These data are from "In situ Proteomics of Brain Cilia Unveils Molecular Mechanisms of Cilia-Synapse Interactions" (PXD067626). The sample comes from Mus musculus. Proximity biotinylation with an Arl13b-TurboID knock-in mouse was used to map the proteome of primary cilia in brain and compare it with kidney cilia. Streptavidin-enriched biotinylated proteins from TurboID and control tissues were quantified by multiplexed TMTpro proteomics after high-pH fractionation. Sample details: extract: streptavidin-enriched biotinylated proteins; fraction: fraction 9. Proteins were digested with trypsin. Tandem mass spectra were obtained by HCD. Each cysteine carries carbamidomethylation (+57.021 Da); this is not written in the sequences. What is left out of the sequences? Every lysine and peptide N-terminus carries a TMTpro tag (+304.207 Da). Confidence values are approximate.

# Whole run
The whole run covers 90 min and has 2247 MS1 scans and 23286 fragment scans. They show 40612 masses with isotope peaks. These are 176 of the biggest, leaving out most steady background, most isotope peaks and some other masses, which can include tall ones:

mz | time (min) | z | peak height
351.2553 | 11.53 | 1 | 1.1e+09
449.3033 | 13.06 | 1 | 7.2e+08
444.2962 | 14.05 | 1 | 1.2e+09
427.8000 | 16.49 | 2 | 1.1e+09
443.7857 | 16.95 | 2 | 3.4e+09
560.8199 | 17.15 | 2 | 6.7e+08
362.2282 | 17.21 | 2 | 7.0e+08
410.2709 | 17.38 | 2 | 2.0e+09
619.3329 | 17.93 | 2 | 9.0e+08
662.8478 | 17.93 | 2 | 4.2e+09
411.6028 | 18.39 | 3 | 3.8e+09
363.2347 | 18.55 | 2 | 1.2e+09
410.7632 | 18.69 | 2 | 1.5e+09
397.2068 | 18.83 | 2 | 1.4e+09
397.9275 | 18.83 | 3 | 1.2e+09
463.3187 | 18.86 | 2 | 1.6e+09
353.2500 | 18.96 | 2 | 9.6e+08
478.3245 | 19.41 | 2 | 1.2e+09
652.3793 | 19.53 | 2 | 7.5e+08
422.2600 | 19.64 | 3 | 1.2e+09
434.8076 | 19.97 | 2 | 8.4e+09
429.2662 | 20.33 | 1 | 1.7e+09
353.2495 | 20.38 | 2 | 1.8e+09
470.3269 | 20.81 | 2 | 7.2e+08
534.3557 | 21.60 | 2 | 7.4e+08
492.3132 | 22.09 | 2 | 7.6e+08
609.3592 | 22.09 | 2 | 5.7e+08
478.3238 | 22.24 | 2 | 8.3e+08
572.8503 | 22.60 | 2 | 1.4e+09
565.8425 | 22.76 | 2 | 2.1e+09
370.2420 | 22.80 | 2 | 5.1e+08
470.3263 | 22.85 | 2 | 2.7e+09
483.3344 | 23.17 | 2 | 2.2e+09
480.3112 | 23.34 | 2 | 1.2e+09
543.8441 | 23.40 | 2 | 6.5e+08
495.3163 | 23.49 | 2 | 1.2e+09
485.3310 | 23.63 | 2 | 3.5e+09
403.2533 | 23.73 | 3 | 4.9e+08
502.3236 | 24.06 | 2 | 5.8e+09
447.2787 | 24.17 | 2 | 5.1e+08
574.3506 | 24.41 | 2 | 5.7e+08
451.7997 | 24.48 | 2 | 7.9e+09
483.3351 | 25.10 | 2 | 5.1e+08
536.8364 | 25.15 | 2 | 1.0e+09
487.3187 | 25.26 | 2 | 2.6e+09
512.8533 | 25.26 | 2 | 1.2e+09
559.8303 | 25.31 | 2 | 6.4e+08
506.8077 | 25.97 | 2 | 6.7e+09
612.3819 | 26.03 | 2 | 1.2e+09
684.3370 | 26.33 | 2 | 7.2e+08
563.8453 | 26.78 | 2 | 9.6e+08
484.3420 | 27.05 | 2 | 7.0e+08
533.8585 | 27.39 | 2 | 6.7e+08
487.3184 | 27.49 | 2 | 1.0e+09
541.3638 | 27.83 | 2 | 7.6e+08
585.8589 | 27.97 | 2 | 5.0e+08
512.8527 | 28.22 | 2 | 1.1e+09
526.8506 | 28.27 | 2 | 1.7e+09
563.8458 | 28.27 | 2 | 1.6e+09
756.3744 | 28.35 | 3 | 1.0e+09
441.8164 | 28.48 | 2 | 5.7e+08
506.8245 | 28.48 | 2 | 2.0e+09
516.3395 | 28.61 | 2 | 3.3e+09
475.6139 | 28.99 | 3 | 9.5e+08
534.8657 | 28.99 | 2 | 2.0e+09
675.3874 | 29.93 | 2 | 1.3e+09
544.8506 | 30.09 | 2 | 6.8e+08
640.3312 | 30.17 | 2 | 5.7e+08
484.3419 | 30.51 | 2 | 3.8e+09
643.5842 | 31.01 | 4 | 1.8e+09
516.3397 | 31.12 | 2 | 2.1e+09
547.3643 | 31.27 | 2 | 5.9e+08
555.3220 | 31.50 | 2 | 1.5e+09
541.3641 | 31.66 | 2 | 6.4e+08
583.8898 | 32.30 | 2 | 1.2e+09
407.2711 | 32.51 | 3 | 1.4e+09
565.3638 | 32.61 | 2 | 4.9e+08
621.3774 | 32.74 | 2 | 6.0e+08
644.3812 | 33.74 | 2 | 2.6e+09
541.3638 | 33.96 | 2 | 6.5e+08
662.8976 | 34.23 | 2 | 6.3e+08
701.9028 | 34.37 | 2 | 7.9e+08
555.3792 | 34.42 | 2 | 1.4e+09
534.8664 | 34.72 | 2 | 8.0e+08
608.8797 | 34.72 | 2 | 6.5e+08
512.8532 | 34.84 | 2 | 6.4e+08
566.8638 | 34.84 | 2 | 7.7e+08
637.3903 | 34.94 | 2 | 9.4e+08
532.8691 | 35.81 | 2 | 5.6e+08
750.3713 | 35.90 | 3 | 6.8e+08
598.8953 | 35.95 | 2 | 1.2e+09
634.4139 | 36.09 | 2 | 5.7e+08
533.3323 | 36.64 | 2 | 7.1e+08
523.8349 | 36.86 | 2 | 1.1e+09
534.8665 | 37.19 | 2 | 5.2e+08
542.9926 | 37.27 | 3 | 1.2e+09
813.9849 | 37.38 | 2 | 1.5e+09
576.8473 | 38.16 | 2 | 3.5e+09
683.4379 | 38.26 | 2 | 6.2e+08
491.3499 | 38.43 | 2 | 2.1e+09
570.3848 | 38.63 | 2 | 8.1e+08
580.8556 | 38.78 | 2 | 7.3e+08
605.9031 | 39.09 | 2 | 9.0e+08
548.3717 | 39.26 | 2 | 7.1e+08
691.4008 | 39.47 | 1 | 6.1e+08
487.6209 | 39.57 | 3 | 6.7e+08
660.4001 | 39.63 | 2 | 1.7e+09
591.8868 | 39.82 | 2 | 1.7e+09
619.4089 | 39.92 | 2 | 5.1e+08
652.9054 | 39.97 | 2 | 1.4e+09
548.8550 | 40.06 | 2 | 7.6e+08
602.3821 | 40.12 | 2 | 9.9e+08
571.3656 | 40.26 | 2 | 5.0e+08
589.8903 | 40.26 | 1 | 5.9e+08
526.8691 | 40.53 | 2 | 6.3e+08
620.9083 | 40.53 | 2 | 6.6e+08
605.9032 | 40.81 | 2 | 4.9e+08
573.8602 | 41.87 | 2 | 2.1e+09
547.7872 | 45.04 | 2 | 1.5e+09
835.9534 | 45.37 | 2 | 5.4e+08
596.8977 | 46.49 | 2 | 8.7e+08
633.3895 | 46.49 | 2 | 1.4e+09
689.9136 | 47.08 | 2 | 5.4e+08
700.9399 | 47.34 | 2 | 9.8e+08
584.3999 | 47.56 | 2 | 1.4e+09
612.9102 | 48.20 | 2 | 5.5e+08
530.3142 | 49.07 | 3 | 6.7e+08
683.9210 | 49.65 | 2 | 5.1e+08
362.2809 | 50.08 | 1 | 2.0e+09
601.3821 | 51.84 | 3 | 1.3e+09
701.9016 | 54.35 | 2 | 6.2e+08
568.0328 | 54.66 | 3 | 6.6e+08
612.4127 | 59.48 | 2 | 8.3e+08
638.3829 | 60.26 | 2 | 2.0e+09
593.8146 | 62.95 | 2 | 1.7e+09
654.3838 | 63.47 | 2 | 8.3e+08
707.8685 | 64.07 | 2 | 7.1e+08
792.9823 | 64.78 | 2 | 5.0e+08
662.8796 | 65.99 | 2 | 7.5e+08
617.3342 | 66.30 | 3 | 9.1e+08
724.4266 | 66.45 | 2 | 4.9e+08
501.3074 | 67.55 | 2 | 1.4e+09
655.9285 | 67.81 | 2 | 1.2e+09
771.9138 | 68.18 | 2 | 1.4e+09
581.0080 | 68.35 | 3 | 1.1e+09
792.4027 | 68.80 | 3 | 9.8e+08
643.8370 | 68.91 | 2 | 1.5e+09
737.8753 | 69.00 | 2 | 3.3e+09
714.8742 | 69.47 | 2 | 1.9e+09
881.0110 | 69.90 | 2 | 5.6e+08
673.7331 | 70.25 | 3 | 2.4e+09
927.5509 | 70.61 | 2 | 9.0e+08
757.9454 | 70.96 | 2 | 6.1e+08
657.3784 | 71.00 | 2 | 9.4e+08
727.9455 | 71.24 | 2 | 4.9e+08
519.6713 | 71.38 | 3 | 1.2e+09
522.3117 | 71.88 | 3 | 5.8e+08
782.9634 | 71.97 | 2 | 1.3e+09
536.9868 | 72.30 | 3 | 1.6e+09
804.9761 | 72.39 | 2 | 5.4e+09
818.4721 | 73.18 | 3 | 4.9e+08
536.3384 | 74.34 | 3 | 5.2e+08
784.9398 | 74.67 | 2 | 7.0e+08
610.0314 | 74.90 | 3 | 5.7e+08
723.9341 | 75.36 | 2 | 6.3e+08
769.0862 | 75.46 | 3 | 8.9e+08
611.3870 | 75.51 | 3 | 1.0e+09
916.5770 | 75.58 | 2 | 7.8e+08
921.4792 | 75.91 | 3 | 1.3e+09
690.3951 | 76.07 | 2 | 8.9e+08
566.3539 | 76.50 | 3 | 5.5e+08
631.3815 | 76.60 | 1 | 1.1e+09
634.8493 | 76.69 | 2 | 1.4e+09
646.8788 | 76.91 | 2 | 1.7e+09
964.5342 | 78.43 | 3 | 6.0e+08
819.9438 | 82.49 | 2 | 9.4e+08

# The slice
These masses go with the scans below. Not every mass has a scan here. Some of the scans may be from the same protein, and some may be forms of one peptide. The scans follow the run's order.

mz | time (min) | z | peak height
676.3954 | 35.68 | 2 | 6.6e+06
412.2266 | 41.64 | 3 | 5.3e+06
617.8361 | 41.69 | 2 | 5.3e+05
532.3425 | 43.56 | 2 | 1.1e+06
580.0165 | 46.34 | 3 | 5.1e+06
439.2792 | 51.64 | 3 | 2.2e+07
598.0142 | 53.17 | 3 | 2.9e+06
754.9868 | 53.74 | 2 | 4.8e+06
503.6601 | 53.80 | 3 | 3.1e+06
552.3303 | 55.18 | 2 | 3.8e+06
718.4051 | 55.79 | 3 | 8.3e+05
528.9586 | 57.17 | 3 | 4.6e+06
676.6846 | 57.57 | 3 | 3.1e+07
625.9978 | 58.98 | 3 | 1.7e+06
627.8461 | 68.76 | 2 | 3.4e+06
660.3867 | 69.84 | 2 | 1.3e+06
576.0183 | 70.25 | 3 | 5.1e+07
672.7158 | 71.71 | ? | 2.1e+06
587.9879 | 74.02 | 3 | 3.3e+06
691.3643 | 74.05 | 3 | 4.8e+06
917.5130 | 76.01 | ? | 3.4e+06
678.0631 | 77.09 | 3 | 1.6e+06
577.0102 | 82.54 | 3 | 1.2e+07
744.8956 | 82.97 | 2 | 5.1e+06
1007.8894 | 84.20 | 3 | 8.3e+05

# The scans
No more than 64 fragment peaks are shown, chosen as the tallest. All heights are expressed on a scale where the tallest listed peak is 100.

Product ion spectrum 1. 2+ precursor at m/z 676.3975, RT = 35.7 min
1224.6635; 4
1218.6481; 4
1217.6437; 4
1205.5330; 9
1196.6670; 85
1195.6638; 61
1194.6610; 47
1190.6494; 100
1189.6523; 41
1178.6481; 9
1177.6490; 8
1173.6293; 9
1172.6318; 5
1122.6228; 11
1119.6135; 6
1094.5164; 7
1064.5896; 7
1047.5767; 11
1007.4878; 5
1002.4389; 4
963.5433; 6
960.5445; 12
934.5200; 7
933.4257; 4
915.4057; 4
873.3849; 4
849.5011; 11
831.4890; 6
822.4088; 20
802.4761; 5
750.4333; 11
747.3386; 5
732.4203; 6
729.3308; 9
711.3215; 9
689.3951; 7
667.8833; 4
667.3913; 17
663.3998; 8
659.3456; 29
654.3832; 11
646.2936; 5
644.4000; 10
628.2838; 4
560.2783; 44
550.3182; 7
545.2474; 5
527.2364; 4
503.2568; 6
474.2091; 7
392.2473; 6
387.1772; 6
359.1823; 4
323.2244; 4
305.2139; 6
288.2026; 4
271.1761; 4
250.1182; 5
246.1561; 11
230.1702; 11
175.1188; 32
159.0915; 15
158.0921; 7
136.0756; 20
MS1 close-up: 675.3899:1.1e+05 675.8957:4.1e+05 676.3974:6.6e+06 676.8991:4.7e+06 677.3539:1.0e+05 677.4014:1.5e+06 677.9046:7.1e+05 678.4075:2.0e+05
First choice: SGTISVNTLR - 0.99
Source protein: Neurexin-1 (Nrxn1, Q9CS84)
Interpreted peaks:
y1 175.1188
y2 288.2026
y6 689.3951
y7 802.4761
y9 960.5445
b1 392.2473
b3 550.3182
b4 663.3998
b5 750.4333
b6 849.5011
b7 963.5433
b8 1064.5896
y1-NH3 158.0921
y2-NH3 271.1761
b5-H2O 732.4203
b6-H2O 831.4890
precursor-H2O 2+ 667.3913
precursor-NH3 2+ 667.8833
intact tag 305.2139

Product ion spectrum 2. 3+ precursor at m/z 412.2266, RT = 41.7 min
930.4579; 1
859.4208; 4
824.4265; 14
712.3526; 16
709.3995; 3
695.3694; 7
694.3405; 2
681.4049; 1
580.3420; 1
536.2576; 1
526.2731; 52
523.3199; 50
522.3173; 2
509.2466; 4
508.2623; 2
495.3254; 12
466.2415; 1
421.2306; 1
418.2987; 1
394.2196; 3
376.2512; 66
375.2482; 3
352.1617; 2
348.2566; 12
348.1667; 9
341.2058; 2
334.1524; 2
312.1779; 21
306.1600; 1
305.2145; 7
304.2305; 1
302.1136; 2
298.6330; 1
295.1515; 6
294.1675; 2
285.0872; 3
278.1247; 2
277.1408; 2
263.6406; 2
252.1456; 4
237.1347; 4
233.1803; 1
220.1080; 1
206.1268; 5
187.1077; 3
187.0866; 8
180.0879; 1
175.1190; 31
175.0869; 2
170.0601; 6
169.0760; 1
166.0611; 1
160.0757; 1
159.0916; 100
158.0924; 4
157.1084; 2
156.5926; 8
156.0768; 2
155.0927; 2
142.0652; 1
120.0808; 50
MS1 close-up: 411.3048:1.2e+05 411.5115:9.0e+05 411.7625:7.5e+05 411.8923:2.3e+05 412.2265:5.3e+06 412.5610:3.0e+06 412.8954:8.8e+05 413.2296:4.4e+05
First choice: AFWDVHR - 0.99
Source protein: Regulator of G-protein signaling 7 (Rgs7, O54829) (or a close relative)
Interpreted peaks:
y1 175.1190
y2 312.1779
y2 2+ 156.5926
y3 2+ 206.1268
y4 526.2731
y4 2+ 263.6406
y5 712.3526
y6 859.4208
b1 376.2512
b2 523.3199
b3 709.3995
b4 824.4265
y1-H2O 157.1084
y1-NH3 158.0924
y2-H2O 294.1675
y2-NH3 295.1515
y3-NH3 394.2196
y4-H2O 508.2623
y4-NH3 509.2466
y5-H2O 694.3405
y5-NH3 2+ 348.1667
a1 348.2566
a2 495.3254
a3 681.4049
int. VH 237.1347
int. WD 302.1136
int. FW-CO 306.1600
int. FW 334.1524
int. DVH 352.1617
imm. F 120.0808
imm. W 159.0916
intact tag 305.2145

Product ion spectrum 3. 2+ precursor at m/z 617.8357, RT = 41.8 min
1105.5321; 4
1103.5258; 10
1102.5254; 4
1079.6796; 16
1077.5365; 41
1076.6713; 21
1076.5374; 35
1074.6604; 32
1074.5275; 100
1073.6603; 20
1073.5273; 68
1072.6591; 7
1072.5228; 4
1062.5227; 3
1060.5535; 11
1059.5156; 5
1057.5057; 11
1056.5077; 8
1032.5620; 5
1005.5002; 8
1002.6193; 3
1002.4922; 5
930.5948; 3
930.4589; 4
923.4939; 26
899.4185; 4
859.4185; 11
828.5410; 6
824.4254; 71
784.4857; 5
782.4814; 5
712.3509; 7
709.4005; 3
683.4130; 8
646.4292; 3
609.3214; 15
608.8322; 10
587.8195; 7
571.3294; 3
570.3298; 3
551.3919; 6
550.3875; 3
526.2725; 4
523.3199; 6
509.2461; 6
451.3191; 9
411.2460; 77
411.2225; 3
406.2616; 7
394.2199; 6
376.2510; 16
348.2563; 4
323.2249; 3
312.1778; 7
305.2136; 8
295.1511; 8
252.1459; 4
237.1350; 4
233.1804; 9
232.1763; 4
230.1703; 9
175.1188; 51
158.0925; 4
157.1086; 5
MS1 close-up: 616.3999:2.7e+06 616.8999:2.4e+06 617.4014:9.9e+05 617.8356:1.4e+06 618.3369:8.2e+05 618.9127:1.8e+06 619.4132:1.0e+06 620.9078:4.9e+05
Same neutral mass as scan 2, in a different charge state and at about the same time. Recurring here: that scan's b2, b3, b4, y1, y2, y4, y5 and y6.
First choice: AFWDVHR - 0.99
Source protein: Regulator of G-protein signaling 7 (Rgs7, O54829) (or a close relative)
Interpreted peaks:
y1 175.1188
y2 312.1778
y3 411.2460
y4 526.2725
y5 712.3509
y6 859.4185
b1 376.2510
b2 523.3199
b3 709.4005
b4 824.4254
b5 923.4939
b6 1060.5535
y1-H2O 157.1086
y1-NH3 158.0925
y2-NH3 295.1511
y3-NH3 394.2199
y4-NH3 509.2461
a1 348.2563
a6 1032.5620
precursor-H2O 2+ 608.8322
precursor-NH3 2+ 609.3214
intact tag 305.2136

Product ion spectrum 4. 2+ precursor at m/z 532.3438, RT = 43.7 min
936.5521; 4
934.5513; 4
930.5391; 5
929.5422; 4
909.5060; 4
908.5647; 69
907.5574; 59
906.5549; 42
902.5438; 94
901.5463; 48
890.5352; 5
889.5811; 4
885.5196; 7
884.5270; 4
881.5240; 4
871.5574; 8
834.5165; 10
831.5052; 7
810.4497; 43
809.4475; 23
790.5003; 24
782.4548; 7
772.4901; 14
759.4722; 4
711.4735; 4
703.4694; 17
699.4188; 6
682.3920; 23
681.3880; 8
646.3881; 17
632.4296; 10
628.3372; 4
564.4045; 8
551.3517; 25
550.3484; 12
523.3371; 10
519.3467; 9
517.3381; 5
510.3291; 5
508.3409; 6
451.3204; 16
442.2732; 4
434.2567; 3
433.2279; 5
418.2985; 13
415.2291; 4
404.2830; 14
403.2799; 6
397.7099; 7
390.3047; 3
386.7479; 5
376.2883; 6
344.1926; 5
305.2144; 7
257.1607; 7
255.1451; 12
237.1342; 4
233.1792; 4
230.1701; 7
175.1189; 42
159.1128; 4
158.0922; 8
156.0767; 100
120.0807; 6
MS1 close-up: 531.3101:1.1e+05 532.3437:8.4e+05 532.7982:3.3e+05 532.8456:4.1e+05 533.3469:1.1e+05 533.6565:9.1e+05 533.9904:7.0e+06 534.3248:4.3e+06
First choice: LTLASVR - 0.98
Source protein: Neurexin-1 (Nrxn1, Q9CS84)
Interpreted peaks:
y1 175.1189
y6 646.3881
b1 418.2985
b2 519.3467
b3 632.4296
b4 703.4694
b5 790.5003
y1-NH3 158.0922
y2-NH3 257.1607
y3-NH3 344.1926
y4-NH3 415.2291
b5-H2O 772.4901
b6-H2O 871.5574
a1 390.3047
precursor-H2O 2+ 523.3371
intact tag 305.2144

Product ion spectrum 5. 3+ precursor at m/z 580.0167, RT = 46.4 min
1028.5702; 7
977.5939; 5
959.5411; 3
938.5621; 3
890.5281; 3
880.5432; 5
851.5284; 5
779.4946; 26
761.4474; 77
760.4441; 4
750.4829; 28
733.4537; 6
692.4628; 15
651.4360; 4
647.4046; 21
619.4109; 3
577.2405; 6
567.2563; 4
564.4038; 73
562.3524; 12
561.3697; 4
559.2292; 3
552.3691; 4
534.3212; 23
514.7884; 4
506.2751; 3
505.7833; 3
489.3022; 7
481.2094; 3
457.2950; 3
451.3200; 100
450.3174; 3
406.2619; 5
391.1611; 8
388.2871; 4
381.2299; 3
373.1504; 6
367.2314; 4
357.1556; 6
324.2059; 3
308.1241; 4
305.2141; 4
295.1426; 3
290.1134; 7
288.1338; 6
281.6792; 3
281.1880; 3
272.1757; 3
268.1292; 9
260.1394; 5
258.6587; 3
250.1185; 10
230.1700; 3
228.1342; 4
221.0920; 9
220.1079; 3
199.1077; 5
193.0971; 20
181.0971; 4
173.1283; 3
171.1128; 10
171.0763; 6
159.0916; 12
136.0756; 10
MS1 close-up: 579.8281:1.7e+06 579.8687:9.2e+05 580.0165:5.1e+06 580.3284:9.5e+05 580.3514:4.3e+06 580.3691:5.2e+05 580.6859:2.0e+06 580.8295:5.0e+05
First choice: TQLNPTSLQK - 0.99
Source protein: Serine/threonine-protein kinase MARK1 (Mark1, Q8VHJ5) (or a close relative)
Interpreted peaks:
y1 451.3200
y3 692.4628
y4 779.4946
y5 880.5432
y6 977.5939
y6 2+ 489.3022
b1 406.2619
b2 534.3212
b3 647.4046
b4 761.4474
b6 959.5411
y2-H2O 561.3697
y2-NH3 562.3524
y2-NH3 2+ 281.6792
b7-H2O 1028.5702
a3 619.4109
a4 733.4537
int. PT-CO 171.1128
int. PT-H2O 181.0971
int. PT 199.1077
int. LN 228.1342
intact tag 305.2141

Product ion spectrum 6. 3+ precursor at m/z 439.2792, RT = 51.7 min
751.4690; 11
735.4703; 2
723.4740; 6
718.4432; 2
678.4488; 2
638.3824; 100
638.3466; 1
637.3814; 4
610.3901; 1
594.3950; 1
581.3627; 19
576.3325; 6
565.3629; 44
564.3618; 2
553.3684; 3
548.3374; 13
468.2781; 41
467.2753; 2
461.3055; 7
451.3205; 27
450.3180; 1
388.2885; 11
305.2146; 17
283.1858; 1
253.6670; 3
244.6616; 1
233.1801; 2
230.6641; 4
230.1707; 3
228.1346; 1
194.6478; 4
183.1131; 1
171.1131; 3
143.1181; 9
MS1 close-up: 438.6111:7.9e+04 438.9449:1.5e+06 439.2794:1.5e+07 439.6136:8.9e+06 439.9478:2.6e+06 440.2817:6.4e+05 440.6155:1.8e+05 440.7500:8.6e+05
First choice: YIGGVAK - 0.90
Source protein: Neurexin-1 (Nrxn1, Q9CS84)
Interpreted peaks:
y1 451.3205
y4 678.4488
y5 735.4703
b1 468.2781
b2 581.3627
b3 638.3824
y5-NH3 718.4432
a2 553.3684
a3 610.3901
int. IG-CO 143.1181
int. IG 171.1131
int. IGG 228.1346
intact tag 305.2146

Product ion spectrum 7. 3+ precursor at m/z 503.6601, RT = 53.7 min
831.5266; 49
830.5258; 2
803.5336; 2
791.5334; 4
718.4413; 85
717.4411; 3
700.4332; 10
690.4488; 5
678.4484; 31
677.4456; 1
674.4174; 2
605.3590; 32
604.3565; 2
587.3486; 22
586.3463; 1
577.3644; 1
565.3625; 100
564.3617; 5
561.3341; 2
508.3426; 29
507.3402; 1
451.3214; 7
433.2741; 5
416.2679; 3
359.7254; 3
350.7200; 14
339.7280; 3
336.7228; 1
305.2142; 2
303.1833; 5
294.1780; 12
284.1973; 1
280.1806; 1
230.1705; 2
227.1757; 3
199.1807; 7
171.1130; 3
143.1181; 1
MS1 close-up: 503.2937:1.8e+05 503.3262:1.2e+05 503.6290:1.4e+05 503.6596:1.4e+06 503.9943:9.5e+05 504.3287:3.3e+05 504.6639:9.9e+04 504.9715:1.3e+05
First choice: QATIIIGGK - 0.99
Source protein: Neurexin-1 (Nrxn1, Q9CS84)
Interpreted peaks:
y1 451.3214
y2 508.3426
y3 565.3625
y4 678.4484
y4 2+ 339.7280
y5 791.5334
b1 433.2741
b3 605.3590
b4 718.4413
b5 831.5266
b3-H2O 587.3486
b4-H2O 700.4332
a3 577.3644
a4 690.4488
a5 803.5336
int. IG-CO 143.1181
int. IG 171.1130
int. II-CO 199.1807
int. II 227.1757
int. IIG 284.1973
intact tag 305.2142

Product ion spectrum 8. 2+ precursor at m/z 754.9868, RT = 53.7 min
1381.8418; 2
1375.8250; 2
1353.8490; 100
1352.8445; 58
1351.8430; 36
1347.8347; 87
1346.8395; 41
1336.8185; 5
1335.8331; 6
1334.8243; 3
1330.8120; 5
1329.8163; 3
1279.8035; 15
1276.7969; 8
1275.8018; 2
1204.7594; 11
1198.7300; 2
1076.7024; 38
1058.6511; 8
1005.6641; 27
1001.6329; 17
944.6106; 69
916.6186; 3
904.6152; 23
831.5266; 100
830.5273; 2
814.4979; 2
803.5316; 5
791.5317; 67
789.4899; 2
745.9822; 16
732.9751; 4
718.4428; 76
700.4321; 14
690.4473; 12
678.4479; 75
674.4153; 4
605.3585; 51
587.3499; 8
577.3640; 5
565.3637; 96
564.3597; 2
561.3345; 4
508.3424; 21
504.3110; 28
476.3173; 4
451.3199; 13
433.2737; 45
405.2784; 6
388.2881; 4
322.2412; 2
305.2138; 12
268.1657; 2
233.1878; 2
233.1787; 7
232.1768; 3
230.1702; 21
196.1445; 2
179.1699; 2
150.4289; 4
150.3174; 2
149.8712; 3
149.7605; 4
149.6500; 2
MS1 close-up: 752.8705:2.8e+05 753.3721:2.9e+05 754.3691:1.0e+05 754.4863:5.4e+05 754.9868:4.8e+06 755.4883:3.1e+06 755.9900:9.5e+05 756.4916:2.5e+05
Same neutral mass as scan 7, in a different charge state and at about the same time. Recurring here: scan 7's b3, b4, b5, y1, y2, y3, y4 and y5.
First choice: QATIIIGGK - 0.99
Source protein: Neurexin-1 (Nrxn1, Q9CS84)
Interpreted peaks:
y1 451.3199
y2 508.3424
y3 565.3637
y4 678.4479
y5 791.5317
y6 904.6152
y7 1005.6641
y8 1076.7024
b1 433.2737
b2 504.3110
b3 605.3585
b4 718.4428
b5 831.5266
b6 944.6106
b7 1001.6329
b8 1058.6511
b3-H2O 587.3499
b4-H2O 700.4321
b5-NH3 814.4979
a1 405.2784
a2 476.3173
a3 577.3640
a4 690.4473
a5 803.5316
a6 916.6186
precursor-H2O 2+ 745.9822
intact tag 305.2138

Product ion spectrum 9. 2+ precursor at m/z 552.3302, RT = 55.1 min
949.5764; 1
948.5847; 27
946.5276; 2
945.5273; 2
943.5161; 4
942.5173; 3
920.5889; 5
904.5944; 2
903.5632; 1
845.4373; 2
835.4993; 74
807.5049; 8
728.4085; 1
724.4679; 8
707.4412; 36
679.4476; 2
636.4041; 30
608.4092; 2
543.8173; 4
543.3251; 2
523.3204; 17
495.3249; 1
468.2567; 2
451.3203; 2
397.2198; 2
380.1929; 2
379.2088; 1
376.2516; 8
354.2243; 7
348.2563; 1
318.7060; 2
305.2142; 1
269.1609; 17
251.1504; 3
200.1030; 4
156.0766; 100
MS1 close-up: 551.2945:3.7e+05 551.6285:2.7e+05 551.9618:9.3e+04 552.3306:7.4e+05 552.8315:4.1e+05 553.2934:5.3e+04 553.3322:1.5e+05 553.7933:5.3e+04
First choice: AFLAQIH - 0.99
Source protein: Dystrobrevin alpha (Dtna, Q9D2N4)
Interpreted peaks:
y1 156.0766
y2 269.1609
y3 397.2198
y4 468.2567
y6 728.4085
b1 376.2516
b2 523.3204
b3 636.4041
b4 707.4412
b5 835.4993
b6 948.5847
y2-H2O 251.1504
y3-H2O 379.2088
y3-NH3 380.1929
a1 348.2563
a2 495.3249
a3 608.4092
a4 679.4476
a5 807.5049
a6 920.5889
precursor-H2O 2+ 543.3251
precursor-NH3 2+ 543.8173
int. AQ 200.1030
intact tag 305.2142

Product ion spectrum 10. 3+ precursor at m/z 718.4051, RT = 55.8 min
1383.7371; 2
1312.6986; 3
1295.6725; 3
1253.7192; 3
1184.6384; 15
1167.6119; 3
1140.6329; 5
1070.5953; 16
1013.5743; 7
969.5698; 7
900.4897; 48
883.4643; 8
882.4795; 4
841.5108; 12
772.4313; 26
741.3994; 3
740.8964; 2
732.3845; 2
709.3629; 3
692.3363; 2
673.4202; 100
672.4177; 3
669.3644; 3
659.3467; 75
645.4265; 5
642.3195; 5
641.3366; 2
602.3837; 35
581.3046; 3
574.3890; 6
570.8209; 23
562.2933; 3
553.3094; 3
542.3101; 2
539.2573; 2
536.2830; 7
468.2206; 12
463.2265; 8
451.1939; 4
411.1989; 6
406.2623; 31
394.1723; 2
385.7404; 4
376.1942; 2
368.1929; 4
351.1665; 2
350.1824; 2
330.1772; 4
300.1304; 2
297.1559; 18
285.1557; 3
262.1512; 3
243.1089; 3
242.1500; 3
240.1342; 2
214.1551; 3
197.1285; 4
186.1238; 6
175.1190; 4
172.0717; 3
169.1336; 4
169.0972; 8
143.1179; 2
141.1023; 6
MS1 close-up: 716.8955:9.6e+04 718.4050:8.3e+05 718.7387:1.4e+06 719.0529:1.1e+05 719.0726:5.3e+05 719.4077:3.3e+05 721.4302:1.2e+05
First choice: TPVAPAQNGIQLPVSNSR - 0.99
Source protein: Tubulin--tyrosine ligase (Ttl, P38585)
Interpreted peaks:
y1 175.1190
y2 262.1512
y3 376.1942
y4 463.2265
y5 562.2933
y6 659.3467
y6 2+ 330.1772
y7 772.4313
y8 900.4897
y9 1013.5743
y10 1070.5953
y11 1184.6384
y12 1312.6986
y13 1383.7371
y14 2+ 740.8964
b1 406.2623
b3 602.3837
b4 673.4202
b6 841.5108
b7 969.5698
b9 1140.6329
b10 1253.7192
y6-H2O 641.3366
y6-NH3 642.3195
y8-H2O 882.4795
y8-NH3 883.4643
y11-NH3 1167.6119
y12-NH3 1295.6725
y14-NH3 2+ 732.3845
a3 574.3890
a4 645.4265
int. AP-CO 141.1023
int. AP 169.0972
int. PV-CO 169.1336
int. NG 172.0717
int. PV 197.1285
int. IQ-CO 214.1551
int. APA 240.1342
int. IQ 242.1500
int. QN 243.1089
int. NGI 285.1557
int. PAQ 297.1559
int. QNG 300.1304
int. APAQ 368.1929
int. PAQN 411.1989
int. PAQNG 468.2206
int. PAQNGI 581.3046
y14 2+ isotope 741.3994

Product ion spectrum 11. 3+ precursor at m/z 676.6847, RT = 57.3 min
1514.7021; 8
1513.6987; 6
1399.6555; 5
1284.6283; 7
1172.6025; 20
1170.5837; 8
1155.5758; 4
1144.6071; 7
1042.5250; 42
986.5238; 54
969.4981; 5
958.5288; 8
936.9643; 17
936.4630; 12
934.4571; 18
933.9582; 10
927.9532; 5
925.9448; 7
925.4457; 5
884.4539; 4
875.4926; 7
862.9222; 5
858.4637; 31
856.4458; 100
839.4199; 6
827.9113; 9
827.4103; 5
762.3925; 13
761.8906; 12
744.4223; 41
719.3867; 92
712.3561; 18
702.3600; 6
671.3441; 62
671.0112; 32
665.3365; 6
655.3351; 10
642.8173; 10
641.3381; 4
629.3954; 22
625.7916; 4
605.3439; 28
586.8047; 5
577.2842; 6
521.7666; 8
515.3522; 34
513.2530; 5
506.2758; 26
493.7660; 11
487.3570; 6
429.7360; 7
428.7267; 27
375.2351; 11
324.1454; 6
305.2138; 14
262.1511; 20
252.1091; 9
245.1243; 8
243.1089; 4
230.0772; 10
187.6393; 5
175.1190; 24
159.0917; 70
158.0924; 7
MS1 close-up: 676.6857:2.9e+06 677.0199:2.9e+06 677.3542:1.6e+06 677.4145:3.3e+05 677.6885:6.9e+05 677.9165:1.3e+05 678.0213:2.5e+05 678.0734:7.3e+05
First choice: PLNDNQWHNVMISR - 0.99
Source protein: Neurexin-1 (Nrxn1, Q9CS84)
Interpreted peaks:
y1 175.1190
y2 262.1511
y3 375.2351
y4 506.2758
y5 605.3439
y6 719.3867
y7 856.4458
y7 2+ 428.7267
y8 1042.5250
y8 2+ 521.7666
y9 1170.5837
y10 1284.6283
y10 2+ 642.8173
y11 1399.6555
y12 1513.6987
b2 515.3522
b3 629.3954
b4 744.4223
b5 858.4637
b6 986.5238
b7 1172.6025
b8 2+ 655.3351
b9 2+ 712.3561
b10 2+ 761.8906
b11 2+ 827.4103
y1-NH3 158.0924
y2-NH3 245.1243
y6-NH3 702.3600
y7-NH3 839.4199
y8-NH3 2+ 513.2530
y9-NH3 2+ 577.2842
b6-NH3 969.4981
b7-NH3 1155.5758
a2 487.3570
a6 958.5288
a7 1144.6071
precursor-NH3 3+ 671.0112
int. ND 230.0772
int. NQ 243.1089
int. HN 252.1091
int. WH 324.1454
imm. W 159.0917
intact tag 305.2138
precursor-NH3 3+ isotope 671.3441
b10 2+ isotope 762.3925
b11 2+ isotope 827.9113
y12 isotope 1514.7021

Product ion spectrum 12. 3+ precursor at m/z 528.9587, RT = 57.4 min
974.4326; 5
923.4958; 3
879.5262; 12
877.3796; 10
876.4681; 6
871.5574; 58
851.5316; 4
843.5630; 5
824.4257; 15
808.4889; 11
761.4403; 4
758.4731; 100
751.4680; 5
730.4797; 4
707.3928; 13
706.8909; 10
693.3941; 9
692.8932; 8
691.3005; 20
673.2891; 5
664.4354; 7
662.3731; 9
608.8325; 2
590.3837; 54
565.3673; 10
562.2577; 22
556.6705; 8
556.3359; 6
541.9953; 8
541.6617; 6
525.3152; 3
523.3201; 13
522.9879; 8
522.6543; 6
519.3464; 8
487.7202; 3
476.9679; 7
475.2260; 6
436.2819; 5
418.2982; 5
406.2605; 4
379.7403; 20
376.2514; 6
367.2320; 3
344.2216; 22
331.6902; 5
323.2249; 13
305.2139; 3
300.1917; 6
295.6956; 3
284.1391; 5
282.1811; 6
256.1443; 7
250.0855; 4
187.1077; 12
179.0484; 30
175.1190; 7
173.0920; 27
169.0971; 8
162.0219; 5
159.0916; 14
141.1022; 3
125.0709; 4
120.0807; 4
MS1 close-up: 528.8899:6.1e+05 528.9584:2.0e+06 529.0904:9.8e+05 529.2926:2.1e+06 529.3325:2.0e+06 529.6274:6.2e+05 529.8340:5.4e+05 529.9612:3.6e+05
Against scan 2, this peptide measures about 350.20 Da heavier. Shared peaks include that scan's b1, b2 and b4. Shifted by that mass, divided by the ion's charge: scan 2's y1 to 525.3152 (y5 here), y2 to 662.3731 (y6 here), y2 2+ to 331.6902 (y6 2+ here), y4 to 876.4681 (y8 here).
First choice: AFWDVHRPVPG - 0.99
Source protein: Regulator of G-protein signaling 7 (Rgs7, O54829) (or a close relative)
Interpreted peaks:
y2 173.0920
y5 525.3152
y6 662.3731
y6 2+ 331.6902
y7 761.4403
y8 876.4681
b1 376.2514
b2 523.3201
b4 824.4257
b5 923.4958
b7 2+ 608.8325
b9 2+ 706.8909
imm. F 120.0807
imm. W 159.0916
intact tag 305.2139
b9 2+ isotope 707.3928

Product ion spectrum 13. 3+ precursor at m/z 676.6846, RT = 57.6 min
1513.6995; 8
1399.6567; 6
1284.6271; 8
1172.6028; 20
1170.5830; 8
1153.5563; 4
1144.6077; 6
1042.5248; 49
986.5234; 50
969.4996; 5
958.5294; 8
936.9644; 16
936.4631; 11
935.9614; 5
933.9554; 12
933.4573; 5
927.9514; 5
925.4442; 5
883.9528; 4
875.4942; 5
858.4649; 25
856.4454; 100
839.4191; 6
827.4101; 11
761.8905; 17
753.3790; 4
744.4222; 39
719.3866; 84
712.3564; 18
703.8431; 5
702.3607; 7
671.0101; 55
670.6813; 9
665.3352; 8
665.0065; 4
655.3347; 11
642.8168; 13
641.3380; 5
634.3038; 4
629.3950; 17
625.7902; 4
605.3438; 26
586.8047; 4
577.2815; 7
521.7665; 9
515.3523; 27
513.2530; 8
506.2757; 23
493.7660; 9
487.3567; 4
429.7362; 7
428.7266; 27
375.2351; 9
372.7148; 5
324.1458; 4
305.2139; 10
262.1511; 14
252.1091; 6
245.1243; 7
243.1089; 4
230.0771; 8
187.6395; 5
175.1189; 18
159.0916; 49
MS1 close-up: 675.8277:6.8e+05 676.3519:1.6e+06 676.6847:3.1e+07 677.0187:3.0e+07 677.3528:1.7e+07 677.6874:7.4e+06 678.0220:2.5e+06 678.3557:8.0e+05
Same precursor as scan 11 and at about the same time. Recurring here: scan 11's y7 2+, y8, y8 2+, y9, y10, y10 2+, y11 and y12.
First choice: PLNDNQWHNVMISR - 0.99
Source protein: Neurexin-1 (Nrxn1, Q9CS84)
Interpreted peaks:
y1 175.1189
y2 262.1511
y3 375.2351
y4 506.2757
y5 605.3438
y6 719.3866
y7 856.4454
y7 2+ 428.7266
y8 1042.5248
y8 2+ 521.7665
y9 1170.5830
y10 1284.6271
y10 2+ 642.8168
y11 1399.6567
y12 1513.6995
b2 515.3523
b3 629.3950
b4 744.4222
b5 858.4649
b6 986.5234
b7 1172.6028
b8 2+ 655.3347
b9 2+ 712.3564
b10 2+ 761.8905
b11 2+ 827.4101
b12 2+ 883.9528
y2-NH3 245.1243
y6-NH3 702.3607
y7-NH3 839.4191
y8-NH3 2+ 513.2530
y9-NH3 1153.5563
y9-NH3 2+ 577.2815
y10-NH3 2+ 634.3038
b6-NH3 969.4996
b9-NH3 2+ 703.8431
b10-NH3 2+ 753.3790
a2 487.3567
a6 958.5294
a7 1144.6077
precursor-H2O 3+ 670.6813
precursor-NH3 3+ 671.0101
int. ND 230.0771
int. NQ 243.1089
int. HN 252.1091
int. WH 324.1458
imm. W 159.0916
intact tag 305.2139

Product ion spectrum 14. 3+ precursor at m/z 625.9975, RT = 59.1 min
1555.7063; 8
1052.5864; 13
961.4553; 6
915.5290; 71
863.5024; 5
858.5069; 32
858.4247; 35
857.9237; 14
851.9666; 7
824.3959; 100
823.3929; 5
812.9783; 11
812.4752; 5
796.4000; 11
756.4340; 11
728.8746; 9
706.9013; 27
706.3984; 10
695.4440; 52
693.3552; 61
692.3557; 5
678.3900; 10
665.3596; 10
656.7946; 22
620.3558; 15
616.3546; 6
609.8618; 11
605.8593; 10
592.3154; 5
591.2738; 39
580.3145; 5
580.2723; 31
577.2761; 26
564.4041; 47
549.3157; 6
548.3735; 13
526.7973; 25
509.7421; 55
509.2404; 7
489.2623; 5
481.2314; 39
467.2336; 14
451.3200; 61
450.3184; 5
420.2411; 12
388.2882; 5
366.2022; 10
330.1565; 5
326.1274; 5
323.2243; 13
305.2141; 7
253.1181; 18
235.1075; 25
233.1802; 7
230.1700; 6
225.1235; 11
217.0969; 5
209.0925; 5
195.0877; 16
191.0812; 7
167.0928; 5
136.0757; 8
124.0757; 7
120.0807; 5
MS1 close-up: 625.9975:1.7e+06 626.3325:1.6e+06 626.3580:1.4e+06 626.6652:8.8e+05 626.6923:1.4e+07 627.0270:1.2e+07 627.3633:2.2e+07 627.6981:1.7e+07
First choice: DCIMHGYMLK - 0.99
Source protein: G protein-coupled receptor kinase 3 (Grk3, Q3UYH7)
Interpreted peaks:
y1 451.3200
y2 564.4041
y3 695.4440
y4 858.5069
y5 915.5290
y6 1052.5864
y6 2+ 526.7973
y7 2+ 592.3154
y9 2+ 728.8746
b1 420.2411
b2 580.2723
b3 693.3552
b4 824.3959
b5 961.4553
b5 2+ 481.2314
b6 2+ 509.7421
b7 2+ 591.2738
b8 2+ 656.7946
a3 665.3596
a4 796.4000
int. HG-CO 167.0928
int. HG 195.0877
int. MHG 326.1274
imm. Y 136.0757
intact tag 305.2141

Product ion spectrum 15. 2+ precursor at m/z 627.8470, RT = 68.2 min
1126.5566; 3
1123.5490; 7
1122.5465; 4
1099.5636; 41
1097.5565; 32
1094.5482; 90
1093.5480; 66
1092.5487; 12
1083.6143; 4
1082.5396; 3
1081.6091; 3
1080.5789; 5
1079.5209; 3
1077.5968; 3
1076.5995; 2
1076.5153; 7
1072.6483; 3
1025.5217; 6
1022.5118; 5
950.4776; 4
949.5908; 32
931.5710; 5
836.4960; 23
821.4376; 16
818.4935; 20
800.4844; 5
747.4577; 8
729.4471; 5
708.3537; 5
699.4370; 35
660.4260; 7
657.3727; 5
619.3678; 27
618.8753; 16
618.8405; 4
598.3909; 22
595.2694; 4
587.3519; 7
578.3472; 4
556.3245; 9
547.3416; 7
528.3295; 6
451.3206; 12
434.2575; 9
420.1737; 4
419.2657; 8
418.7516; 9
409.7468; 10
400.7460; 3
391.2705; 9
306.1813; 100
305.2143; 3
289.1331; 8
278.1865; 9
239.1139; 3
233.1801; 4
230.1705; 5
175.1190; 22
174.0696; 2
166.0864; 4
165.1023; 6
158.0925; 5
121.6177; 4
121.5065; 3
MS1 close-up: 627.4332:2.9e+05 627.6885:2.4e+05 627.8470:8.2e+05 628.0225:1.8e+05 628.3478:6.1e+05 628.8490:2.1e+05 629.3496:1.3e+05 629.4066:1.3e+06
First choice: ELLSAMMR - 0.99
Source protein: Guanine nucleotide-binding protein G(o) subunit alpha (Gnao1, P18872)
Interpreted peaks:
y1 175.1190
y5 595.2694
y6 708.3537
y7 821.4376
b1 434.2575
b2 547.3416
b3 660.4260
b4 747.4577
b5 818.4935
b7 1080.5789
y1-NH3 158.0925
y2-NH3 289.1331
y3-NH3 420.1737
b4-H2O 729.4471
b5-H2O 800.4844
precursor-H2O 2+ 618.8405
intact tag 305.2143

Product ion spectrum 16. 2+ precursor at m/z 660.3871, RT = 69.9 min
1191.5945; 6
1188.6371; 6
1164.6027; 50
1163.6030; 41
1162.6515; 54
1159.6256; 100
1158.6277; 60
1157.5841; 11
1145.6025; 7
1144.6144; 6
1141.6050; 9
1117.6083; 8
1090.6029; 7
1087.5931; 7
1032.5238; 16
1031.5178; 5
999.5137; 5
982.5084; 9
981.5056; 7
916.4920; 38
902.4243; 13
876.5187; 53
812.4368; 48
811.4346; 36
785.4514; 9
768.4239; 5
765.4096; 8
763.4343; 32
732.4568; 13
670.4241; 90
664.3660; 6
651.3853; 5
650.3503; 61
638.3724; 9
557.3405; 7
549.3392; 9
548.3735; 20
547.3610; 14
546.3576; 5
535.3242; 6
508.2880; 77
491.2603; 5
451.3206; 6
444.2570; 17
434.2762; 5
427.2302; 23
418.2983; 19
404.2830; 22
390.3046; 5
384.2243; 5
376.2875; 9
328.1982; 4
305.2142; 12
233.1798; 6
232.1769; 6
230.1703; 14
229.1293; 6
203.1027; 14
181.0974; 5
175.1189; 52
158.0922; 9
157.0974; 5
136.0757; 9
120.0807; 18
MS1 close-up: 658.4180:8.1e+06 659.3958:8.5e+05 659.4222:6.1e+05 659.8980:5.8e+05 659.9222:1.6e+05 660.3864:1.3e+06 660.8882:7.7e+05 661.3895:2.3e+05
First choice: VMDLLPTAR - 0.99
Source protein: Voltage-gated potassium channel subunit beta-3 (Kcnab3, P97382)
Interpreted peaks:
y1 175.1189
y4 444.2570
y5 557.3405
y6 670.4241
y7 785.4514
y8 916.4920
b1 404.2830
b2 535.3242
b3 650.3503
b4 763.4343
b5 876.5187
y1-NH3 158.0922
y2-NH3 229.1293
y4-NH3 427.2302
y7-NH3 768.4239
y7-H2O 2+ 384.2243
a1 376.2875
precursor-H2O 2+ 651.3853
intact tag 305.2142

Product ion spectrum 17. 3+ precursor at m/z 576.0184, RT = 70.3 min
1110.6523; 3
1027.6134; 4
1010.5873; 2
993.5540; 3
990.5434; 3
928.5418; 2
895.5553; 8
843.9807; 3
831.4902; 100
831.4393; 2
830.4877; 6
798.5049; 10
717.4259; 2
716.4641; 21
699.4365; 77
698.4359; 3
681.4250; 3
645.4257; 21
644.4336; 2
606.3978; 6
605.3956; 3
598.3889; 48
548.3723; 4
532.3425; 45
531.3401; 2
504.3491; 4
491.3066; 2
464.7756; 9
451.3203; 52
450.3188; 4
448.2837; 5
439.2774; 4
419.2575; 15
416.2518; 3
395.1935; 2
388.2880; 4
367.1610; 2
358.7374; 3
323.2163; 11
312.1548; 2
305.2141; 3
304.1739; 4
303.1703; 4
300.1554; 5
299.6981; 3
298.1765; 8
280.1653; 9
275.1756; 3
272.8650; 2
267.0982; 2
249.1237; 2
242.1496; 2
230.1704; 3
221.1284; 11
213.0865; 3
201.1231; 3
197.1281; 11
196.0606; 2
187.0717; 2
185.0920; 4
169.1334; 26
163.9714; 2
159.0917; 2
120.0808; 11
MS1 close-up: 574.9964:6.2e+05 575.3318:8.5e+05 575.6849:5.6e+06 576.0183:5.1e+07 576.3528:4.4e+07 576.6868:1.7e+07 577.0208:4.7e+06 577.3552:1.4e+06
First choice: NIIADPVTFK - 0.99
Source protein: Neurexin-1 (Nrxn1, Q9CS84) (or a close relative)
Interpreted peaks:
y1 451.3203
y2 598.3889
y2 2+ 299.6981
y3 699.4365
y4 798.5049
y5 895.5553
y5 2+ 448.2837
y6 1010.5873
b1 419.2575
b2 532.3425
b3 645.4257
b4 716.4641
b5 831.4902
b6 928.5418
b7 1027.6134
y3-H2O 681.4250
y5-H2O 2+ 439.2774
y6-NH3 993.5540
b8-H2O 1110.6523
a2 504.3491
int. PV-CO 169.1334
int. DP-CO 185.0920
int. AD 187.0717
int. PV 197.1281
int. VT 201.1231
int. DP 213.0865
int. TF-CO 221.1284
int. TF 249.1237
int. PVT-H2O 280.1653
int. PVT 298.1765
int. IAD 300.1554
int. DPV 312.1548
imm. F 120.0808
intact tag 305.2141

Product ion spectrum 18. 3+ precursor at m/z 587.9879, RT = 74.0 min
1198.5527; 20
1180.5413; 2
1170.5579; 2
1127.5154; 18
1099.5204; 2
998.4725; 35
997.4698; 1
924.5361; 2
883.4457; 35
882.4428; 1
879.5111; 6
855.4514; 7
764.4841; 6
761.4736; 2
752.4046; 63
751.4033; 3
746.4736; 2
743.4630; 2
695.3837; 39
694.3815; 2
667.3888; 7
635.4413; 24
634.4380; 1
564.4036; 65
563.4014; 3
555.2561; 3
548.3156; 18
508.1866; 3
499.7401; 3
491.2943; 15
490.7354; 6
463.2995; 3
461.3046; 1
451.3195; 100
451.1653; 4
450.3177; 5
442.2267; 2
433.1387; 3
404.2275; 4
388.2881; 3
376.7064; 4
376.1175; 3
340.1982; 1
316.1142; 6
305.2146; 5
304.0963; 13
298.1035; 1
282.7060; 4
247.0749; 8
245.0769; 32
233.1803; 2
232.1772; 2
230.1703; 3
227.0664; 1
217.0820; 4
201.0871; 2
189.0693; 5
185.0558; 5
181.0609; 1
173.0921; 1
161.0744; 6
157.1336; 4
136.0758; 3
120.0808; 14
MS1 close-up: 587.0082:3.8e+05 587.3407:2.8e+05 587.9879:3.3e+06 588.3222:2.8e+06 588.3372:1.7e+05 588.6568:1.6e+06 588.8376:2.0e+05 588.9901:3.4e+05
First choice: WGFGMDEALK - 0.99
Source protein: Regulator of G-protein signaling 7 (Rgs7, O54829)
Interpreted peaks:
y1 451.3195
y2 564.4036
y2 2+ 282.7060
y3 635.4413
y4 764.4841
y5 879.5111
b1 491.2943
b2 548.3156
b3 695.3837
b4 752.4046
b5 883.4457
b6 998.4725
b7 1127.5154
b8 1198.5527
y4-H2O 746.4736
b8-H2O 1180.5413
a1 463.2995
a3 667.3888
a5 855.4514
a7 1099.5204
a8 1170.5579
int. GM-CO 161.0744
int. EA-CO 173.0921
int. GM 189.0693
int. EA 201.0871
int. DE-CO 217.0820
int. DE-H2O 227.0664
int. DE 245.0769
int. MD 247.0749
int. DEA-H2O 298.1035
int. GMD 304.0963
int. DEA 316.1142
int. MDE 376.1175
int. GMDE 433.1387
int. FGMD 451.1653
imm. F 120.0808
intact tag 305.2146

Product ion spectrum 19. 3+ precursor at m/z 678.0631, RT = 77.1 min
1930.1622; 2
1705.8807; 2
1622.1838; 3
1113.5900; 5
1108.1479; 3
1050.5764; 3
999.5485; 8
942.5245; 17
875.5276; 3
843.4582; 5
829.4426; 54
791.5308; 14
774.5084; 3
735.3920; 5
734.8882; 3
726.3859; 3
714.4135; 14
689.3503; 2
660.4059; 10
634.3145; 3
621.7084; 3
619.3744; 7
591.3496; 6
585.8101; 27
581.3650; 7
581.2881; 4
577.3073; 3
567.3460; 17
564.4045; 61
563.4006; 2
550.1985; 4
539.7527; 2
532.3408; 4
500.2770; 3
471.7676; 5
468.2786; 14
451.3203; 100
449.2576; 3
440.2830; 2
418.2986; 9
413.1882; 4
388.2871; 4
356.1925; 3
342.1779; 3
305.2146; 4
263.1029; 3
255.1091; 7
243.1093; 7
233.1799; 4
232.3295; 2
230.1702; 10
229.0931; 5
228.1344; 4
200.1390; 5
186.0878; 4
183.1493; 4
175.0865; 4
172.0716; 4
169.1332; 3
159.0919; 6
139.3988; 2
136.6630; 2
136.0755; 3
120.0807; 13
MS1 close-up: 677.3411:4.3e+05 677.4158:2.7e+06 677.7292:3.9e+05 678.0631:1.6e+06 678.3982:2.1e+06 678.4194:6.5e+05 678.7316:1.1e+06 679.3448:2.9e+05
First choice: YVFDLGNGANLIK - 0.99
Source protein: Neurexin-1 (Nrxn1, Q9CS84)
Interpreted peaks:
y1 451.3203
y2 564.4045
y4 791.5308
b1 468.2786
b2 567.3460
b3 714.4135
b4 829.4426
b5 942.5245
b6 999.5485
b7 1113.5900
y4-NH3 774.5084
a1 440.2830
int. GN 172.0716
int. AN 186.0878
int. NL-CO 200.1390
int. NL 228.1344
int. GNG 229.0931
int. NGA 243.1093
int. FD 263.1029
int. LGNG 342.1779
int. GANL 356.1925
imm. F 120.0807
imm. Y 136.0755
intact tag 305.2146

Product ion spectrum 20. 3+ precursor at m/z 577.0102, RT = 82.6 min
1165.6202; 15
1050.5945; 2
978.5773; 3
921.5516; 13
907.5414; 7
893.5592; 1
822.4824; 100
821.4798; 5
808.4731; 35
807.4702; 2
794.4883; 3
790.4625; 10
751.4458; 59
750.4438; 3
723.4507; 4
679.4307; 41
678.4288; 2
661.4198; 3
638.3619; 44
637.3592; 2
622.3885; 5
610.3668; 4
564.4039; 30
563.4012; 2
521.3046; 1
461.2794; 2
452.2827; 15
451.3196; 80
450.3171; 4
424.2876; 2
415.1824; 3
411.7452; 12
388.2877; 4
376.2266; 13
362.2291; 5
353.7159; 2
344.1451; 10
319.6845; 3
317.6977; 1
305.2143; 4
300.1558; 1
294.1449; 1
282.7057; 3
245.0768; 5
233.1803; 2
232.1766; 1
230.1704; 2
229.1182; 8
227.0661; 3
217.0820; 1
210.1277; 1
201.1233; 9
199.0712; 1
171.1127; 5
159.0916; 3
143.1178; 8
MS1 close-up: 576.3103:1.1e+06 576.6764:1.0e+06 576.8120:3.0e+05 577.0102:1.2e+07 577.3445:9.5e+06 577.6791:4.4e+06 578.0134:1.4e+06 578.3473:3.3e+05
First choice: FWLAVEDLK - 0.99
Source protein: Regulator of G-protein signaling 7 (Rgs7, O54829)
Interpreted peaks:
y1 451.3196
y2 564.4039
y2 2+ 282.7057
y3 679.4307
y4 808.4731
y5 907.5414
y6 978.5773
b1 452.2827
b2 638.3619
b3 751.4458
b4 822.4824
b5 921.5516
b6 1050.5945
b7 1165.6202
y3-H2O 661.4198
y4-H2O 790.4625
a1 424.2876
a2 610.3668
a3 723.4507
a4 794.4883
a5 893.5592
int. AV-CO 143.1178
int. AV 171.1127
int. VE-CO 201.1233
int. ED-CO 217.0820
int. ED-H2O 227.0661
int. VE 229.1182
int. ED 245.0768
int. AVE 300.1558
int. VED 344.1451
int. AVED 415.1824
imm. W 159.0916
intact tag 305.2143

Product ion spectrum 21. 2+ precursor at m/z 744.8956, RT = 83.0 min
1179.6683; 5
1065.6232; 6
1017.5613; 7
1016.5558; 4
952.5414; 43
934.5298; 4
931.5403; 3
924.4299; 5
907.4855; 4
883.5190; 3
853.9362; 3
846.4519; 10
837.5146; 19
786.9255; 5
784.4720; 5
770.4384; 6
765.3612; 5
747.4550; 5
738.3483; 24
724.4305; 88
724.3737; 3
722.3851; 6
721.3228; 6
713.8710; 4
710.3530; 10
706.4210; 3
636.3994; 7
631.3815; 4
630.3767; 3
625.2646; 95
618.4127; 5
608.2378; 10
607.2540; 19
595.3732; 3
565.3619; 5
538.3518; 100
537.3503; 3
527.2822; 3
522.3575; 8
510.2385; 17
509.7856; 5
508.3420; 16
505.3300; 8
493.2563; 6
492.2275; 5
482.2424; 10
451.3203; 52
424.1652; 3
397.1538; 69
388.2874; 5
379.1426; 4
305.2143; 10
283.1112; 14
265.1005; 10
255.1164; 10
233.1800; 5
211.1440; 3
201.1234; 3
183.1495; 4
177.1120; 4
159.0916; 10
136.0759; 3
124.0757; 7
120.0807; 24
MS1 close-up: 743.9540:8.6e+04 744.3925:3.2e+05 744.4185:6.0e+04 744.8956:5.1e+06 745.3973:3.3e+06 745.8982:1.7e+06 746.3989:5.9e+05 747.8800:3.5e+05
First choice: no reliable match

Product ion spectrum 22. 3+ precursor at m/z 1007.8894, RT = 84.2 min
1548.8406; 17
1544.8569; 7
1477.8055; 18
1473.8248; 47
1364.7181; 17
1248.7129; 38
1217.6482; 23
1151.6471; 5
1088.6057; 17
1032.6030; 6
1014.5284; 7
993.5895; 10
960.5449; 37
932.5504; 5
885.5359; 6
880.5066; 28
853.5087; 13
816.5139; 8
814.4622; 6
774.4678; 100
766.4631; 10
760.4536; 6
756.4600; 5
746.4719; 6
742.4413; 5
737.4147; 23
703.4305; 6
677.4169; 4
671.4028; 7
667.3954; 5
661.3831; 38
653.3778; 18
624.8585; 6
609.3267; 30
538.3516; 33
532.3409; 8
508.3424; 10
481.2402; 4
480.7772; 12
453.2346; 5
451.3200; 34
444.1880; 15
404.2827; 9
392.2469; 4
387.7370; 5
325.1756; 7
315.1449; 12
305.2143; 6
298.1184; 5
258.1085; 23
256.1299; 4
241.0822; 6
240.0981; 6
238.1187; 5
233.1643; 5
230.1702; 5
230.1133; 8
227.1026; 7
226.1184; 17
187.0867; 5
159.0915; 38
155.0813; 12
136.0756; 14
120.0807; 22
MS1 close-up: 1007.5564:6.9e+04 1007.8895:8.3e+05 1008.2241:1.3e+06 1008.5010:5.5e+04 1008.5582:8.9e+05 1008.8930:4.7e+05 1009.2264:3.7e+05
First choice: VQEIWQEFLAPGAPSAINLDSK - 0.99
Source protein: Regulator of G-protein signaling 7 (Rgs7, O54829)
Interpreted peaks:
y1 451.3200
y2 538.3516
y3 653.3778
y4 766.4631
y5 880.5066
y6 993.5895
y9 1248.7129
y9 2+ 624.8585
y12 1473.8248
y12 2+ 737.4147
y13 1544.8569
b1 404.2827
b2 532.3409
b3 661.3831
b4 774.4678
b5 960.5449
b6 1088.6057
b7 1217.6482
b8 1364.7181
b9 1477.8055
b10 1548.8406
b4-H2O 756.4600
a4 746.4719
a5 932.5504
int. PG 155.0813
int. APG 226.1184
int. QE-CO 230.1133
int. APS-H2O 238.1187
int. QE-H2O 240.0981
int. APS 256.1299
int. QE 258.1085
int. WQ 315.1449
int. WQE 444.1880
int. PGAPSA 481.2402
imm. F 120.0807
imm. W 159.0915
intact tag 305.2143

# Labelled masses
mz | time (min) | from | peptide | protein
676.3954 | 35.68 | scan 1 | SGTISVNTLR | Nrxn1
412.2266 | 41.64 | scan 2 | AFWDVHR | Rgs7 (or a close relative)
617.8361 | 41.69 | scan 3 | AFWDVHR | Rgs7 (or a close relative)
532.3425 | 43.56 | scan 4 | LTLASVR | Nrxn1
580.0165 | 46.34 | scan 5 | TQLNPTSLQK | Mark1 (or a close relative)
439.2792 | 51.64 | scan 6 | YIGGVAK | Nrxn1
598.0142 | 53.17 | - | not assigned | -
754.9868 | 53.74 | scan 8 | QATIIIGGK | Nrxn1
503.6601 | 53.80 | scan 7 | QATIIIGGK | Nrxn1
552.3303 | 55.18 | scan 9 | AFLAQIH | Dtna
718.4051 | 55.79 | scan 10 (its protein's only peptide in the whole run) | TPVAPAQNGIQLPVSNSR | Ttl (rests on one peptide)
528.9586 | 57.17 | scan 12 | AFWDVHRPVPG | Rgs7 (or a close relative)
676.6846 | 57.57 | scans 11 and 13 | PLNDNQWHNVMISR | Nrxn1
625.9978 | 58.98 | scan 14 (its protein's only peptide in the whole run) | DCIMHGYMLK | Grk3 (rests on one peptide)
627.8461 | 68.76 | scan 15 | ELLSAMMR | Gnao1
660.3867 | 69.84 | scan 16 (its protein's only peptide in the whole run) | VMDLLPTAR | Kcnab3 (rests on one peptide)
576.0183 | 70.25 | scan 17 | NIIADPVTFK | Nrxn1 (or a close relative)
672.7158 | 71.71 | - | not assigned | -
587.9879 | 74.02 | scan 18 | WGFGMDEALK | Rgs7
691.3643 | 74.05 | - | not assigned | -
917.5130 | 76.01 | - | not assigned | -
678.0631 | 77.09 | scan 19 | YVFDLGNGANLIK | Nrxn1
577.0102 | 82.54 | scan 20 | FWLAVEDLK | Rgs7
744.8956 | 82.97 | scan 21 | not assigned | -
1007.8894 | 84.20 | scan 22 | VQEIWQEFLAPGAPSAINLDSK | Rgs7

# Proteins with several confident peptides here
- Scans 1, 4, 6, 7, 8, 11, 13, 17 and 19: 7 peptides of Neurexin-1 (Nrxn1, Q9CS84). These scans cover residues 169-175, 593-602, 908-917, 971-983, 989-1002, 1034-1040 and 1286-1294 of its 1514 residues. 1 of the peptides could also come from a close relative.
- Scans 2, 3, 12, 18, 20 and 22: 5 peptides of Regulator of G-protein signaling 7 (Rgs7, O54829). These scans cover residues 195-205, 330-339, 362-370 and 381-402 of its 469 residues. 2 of the peptides could also come from a close relative.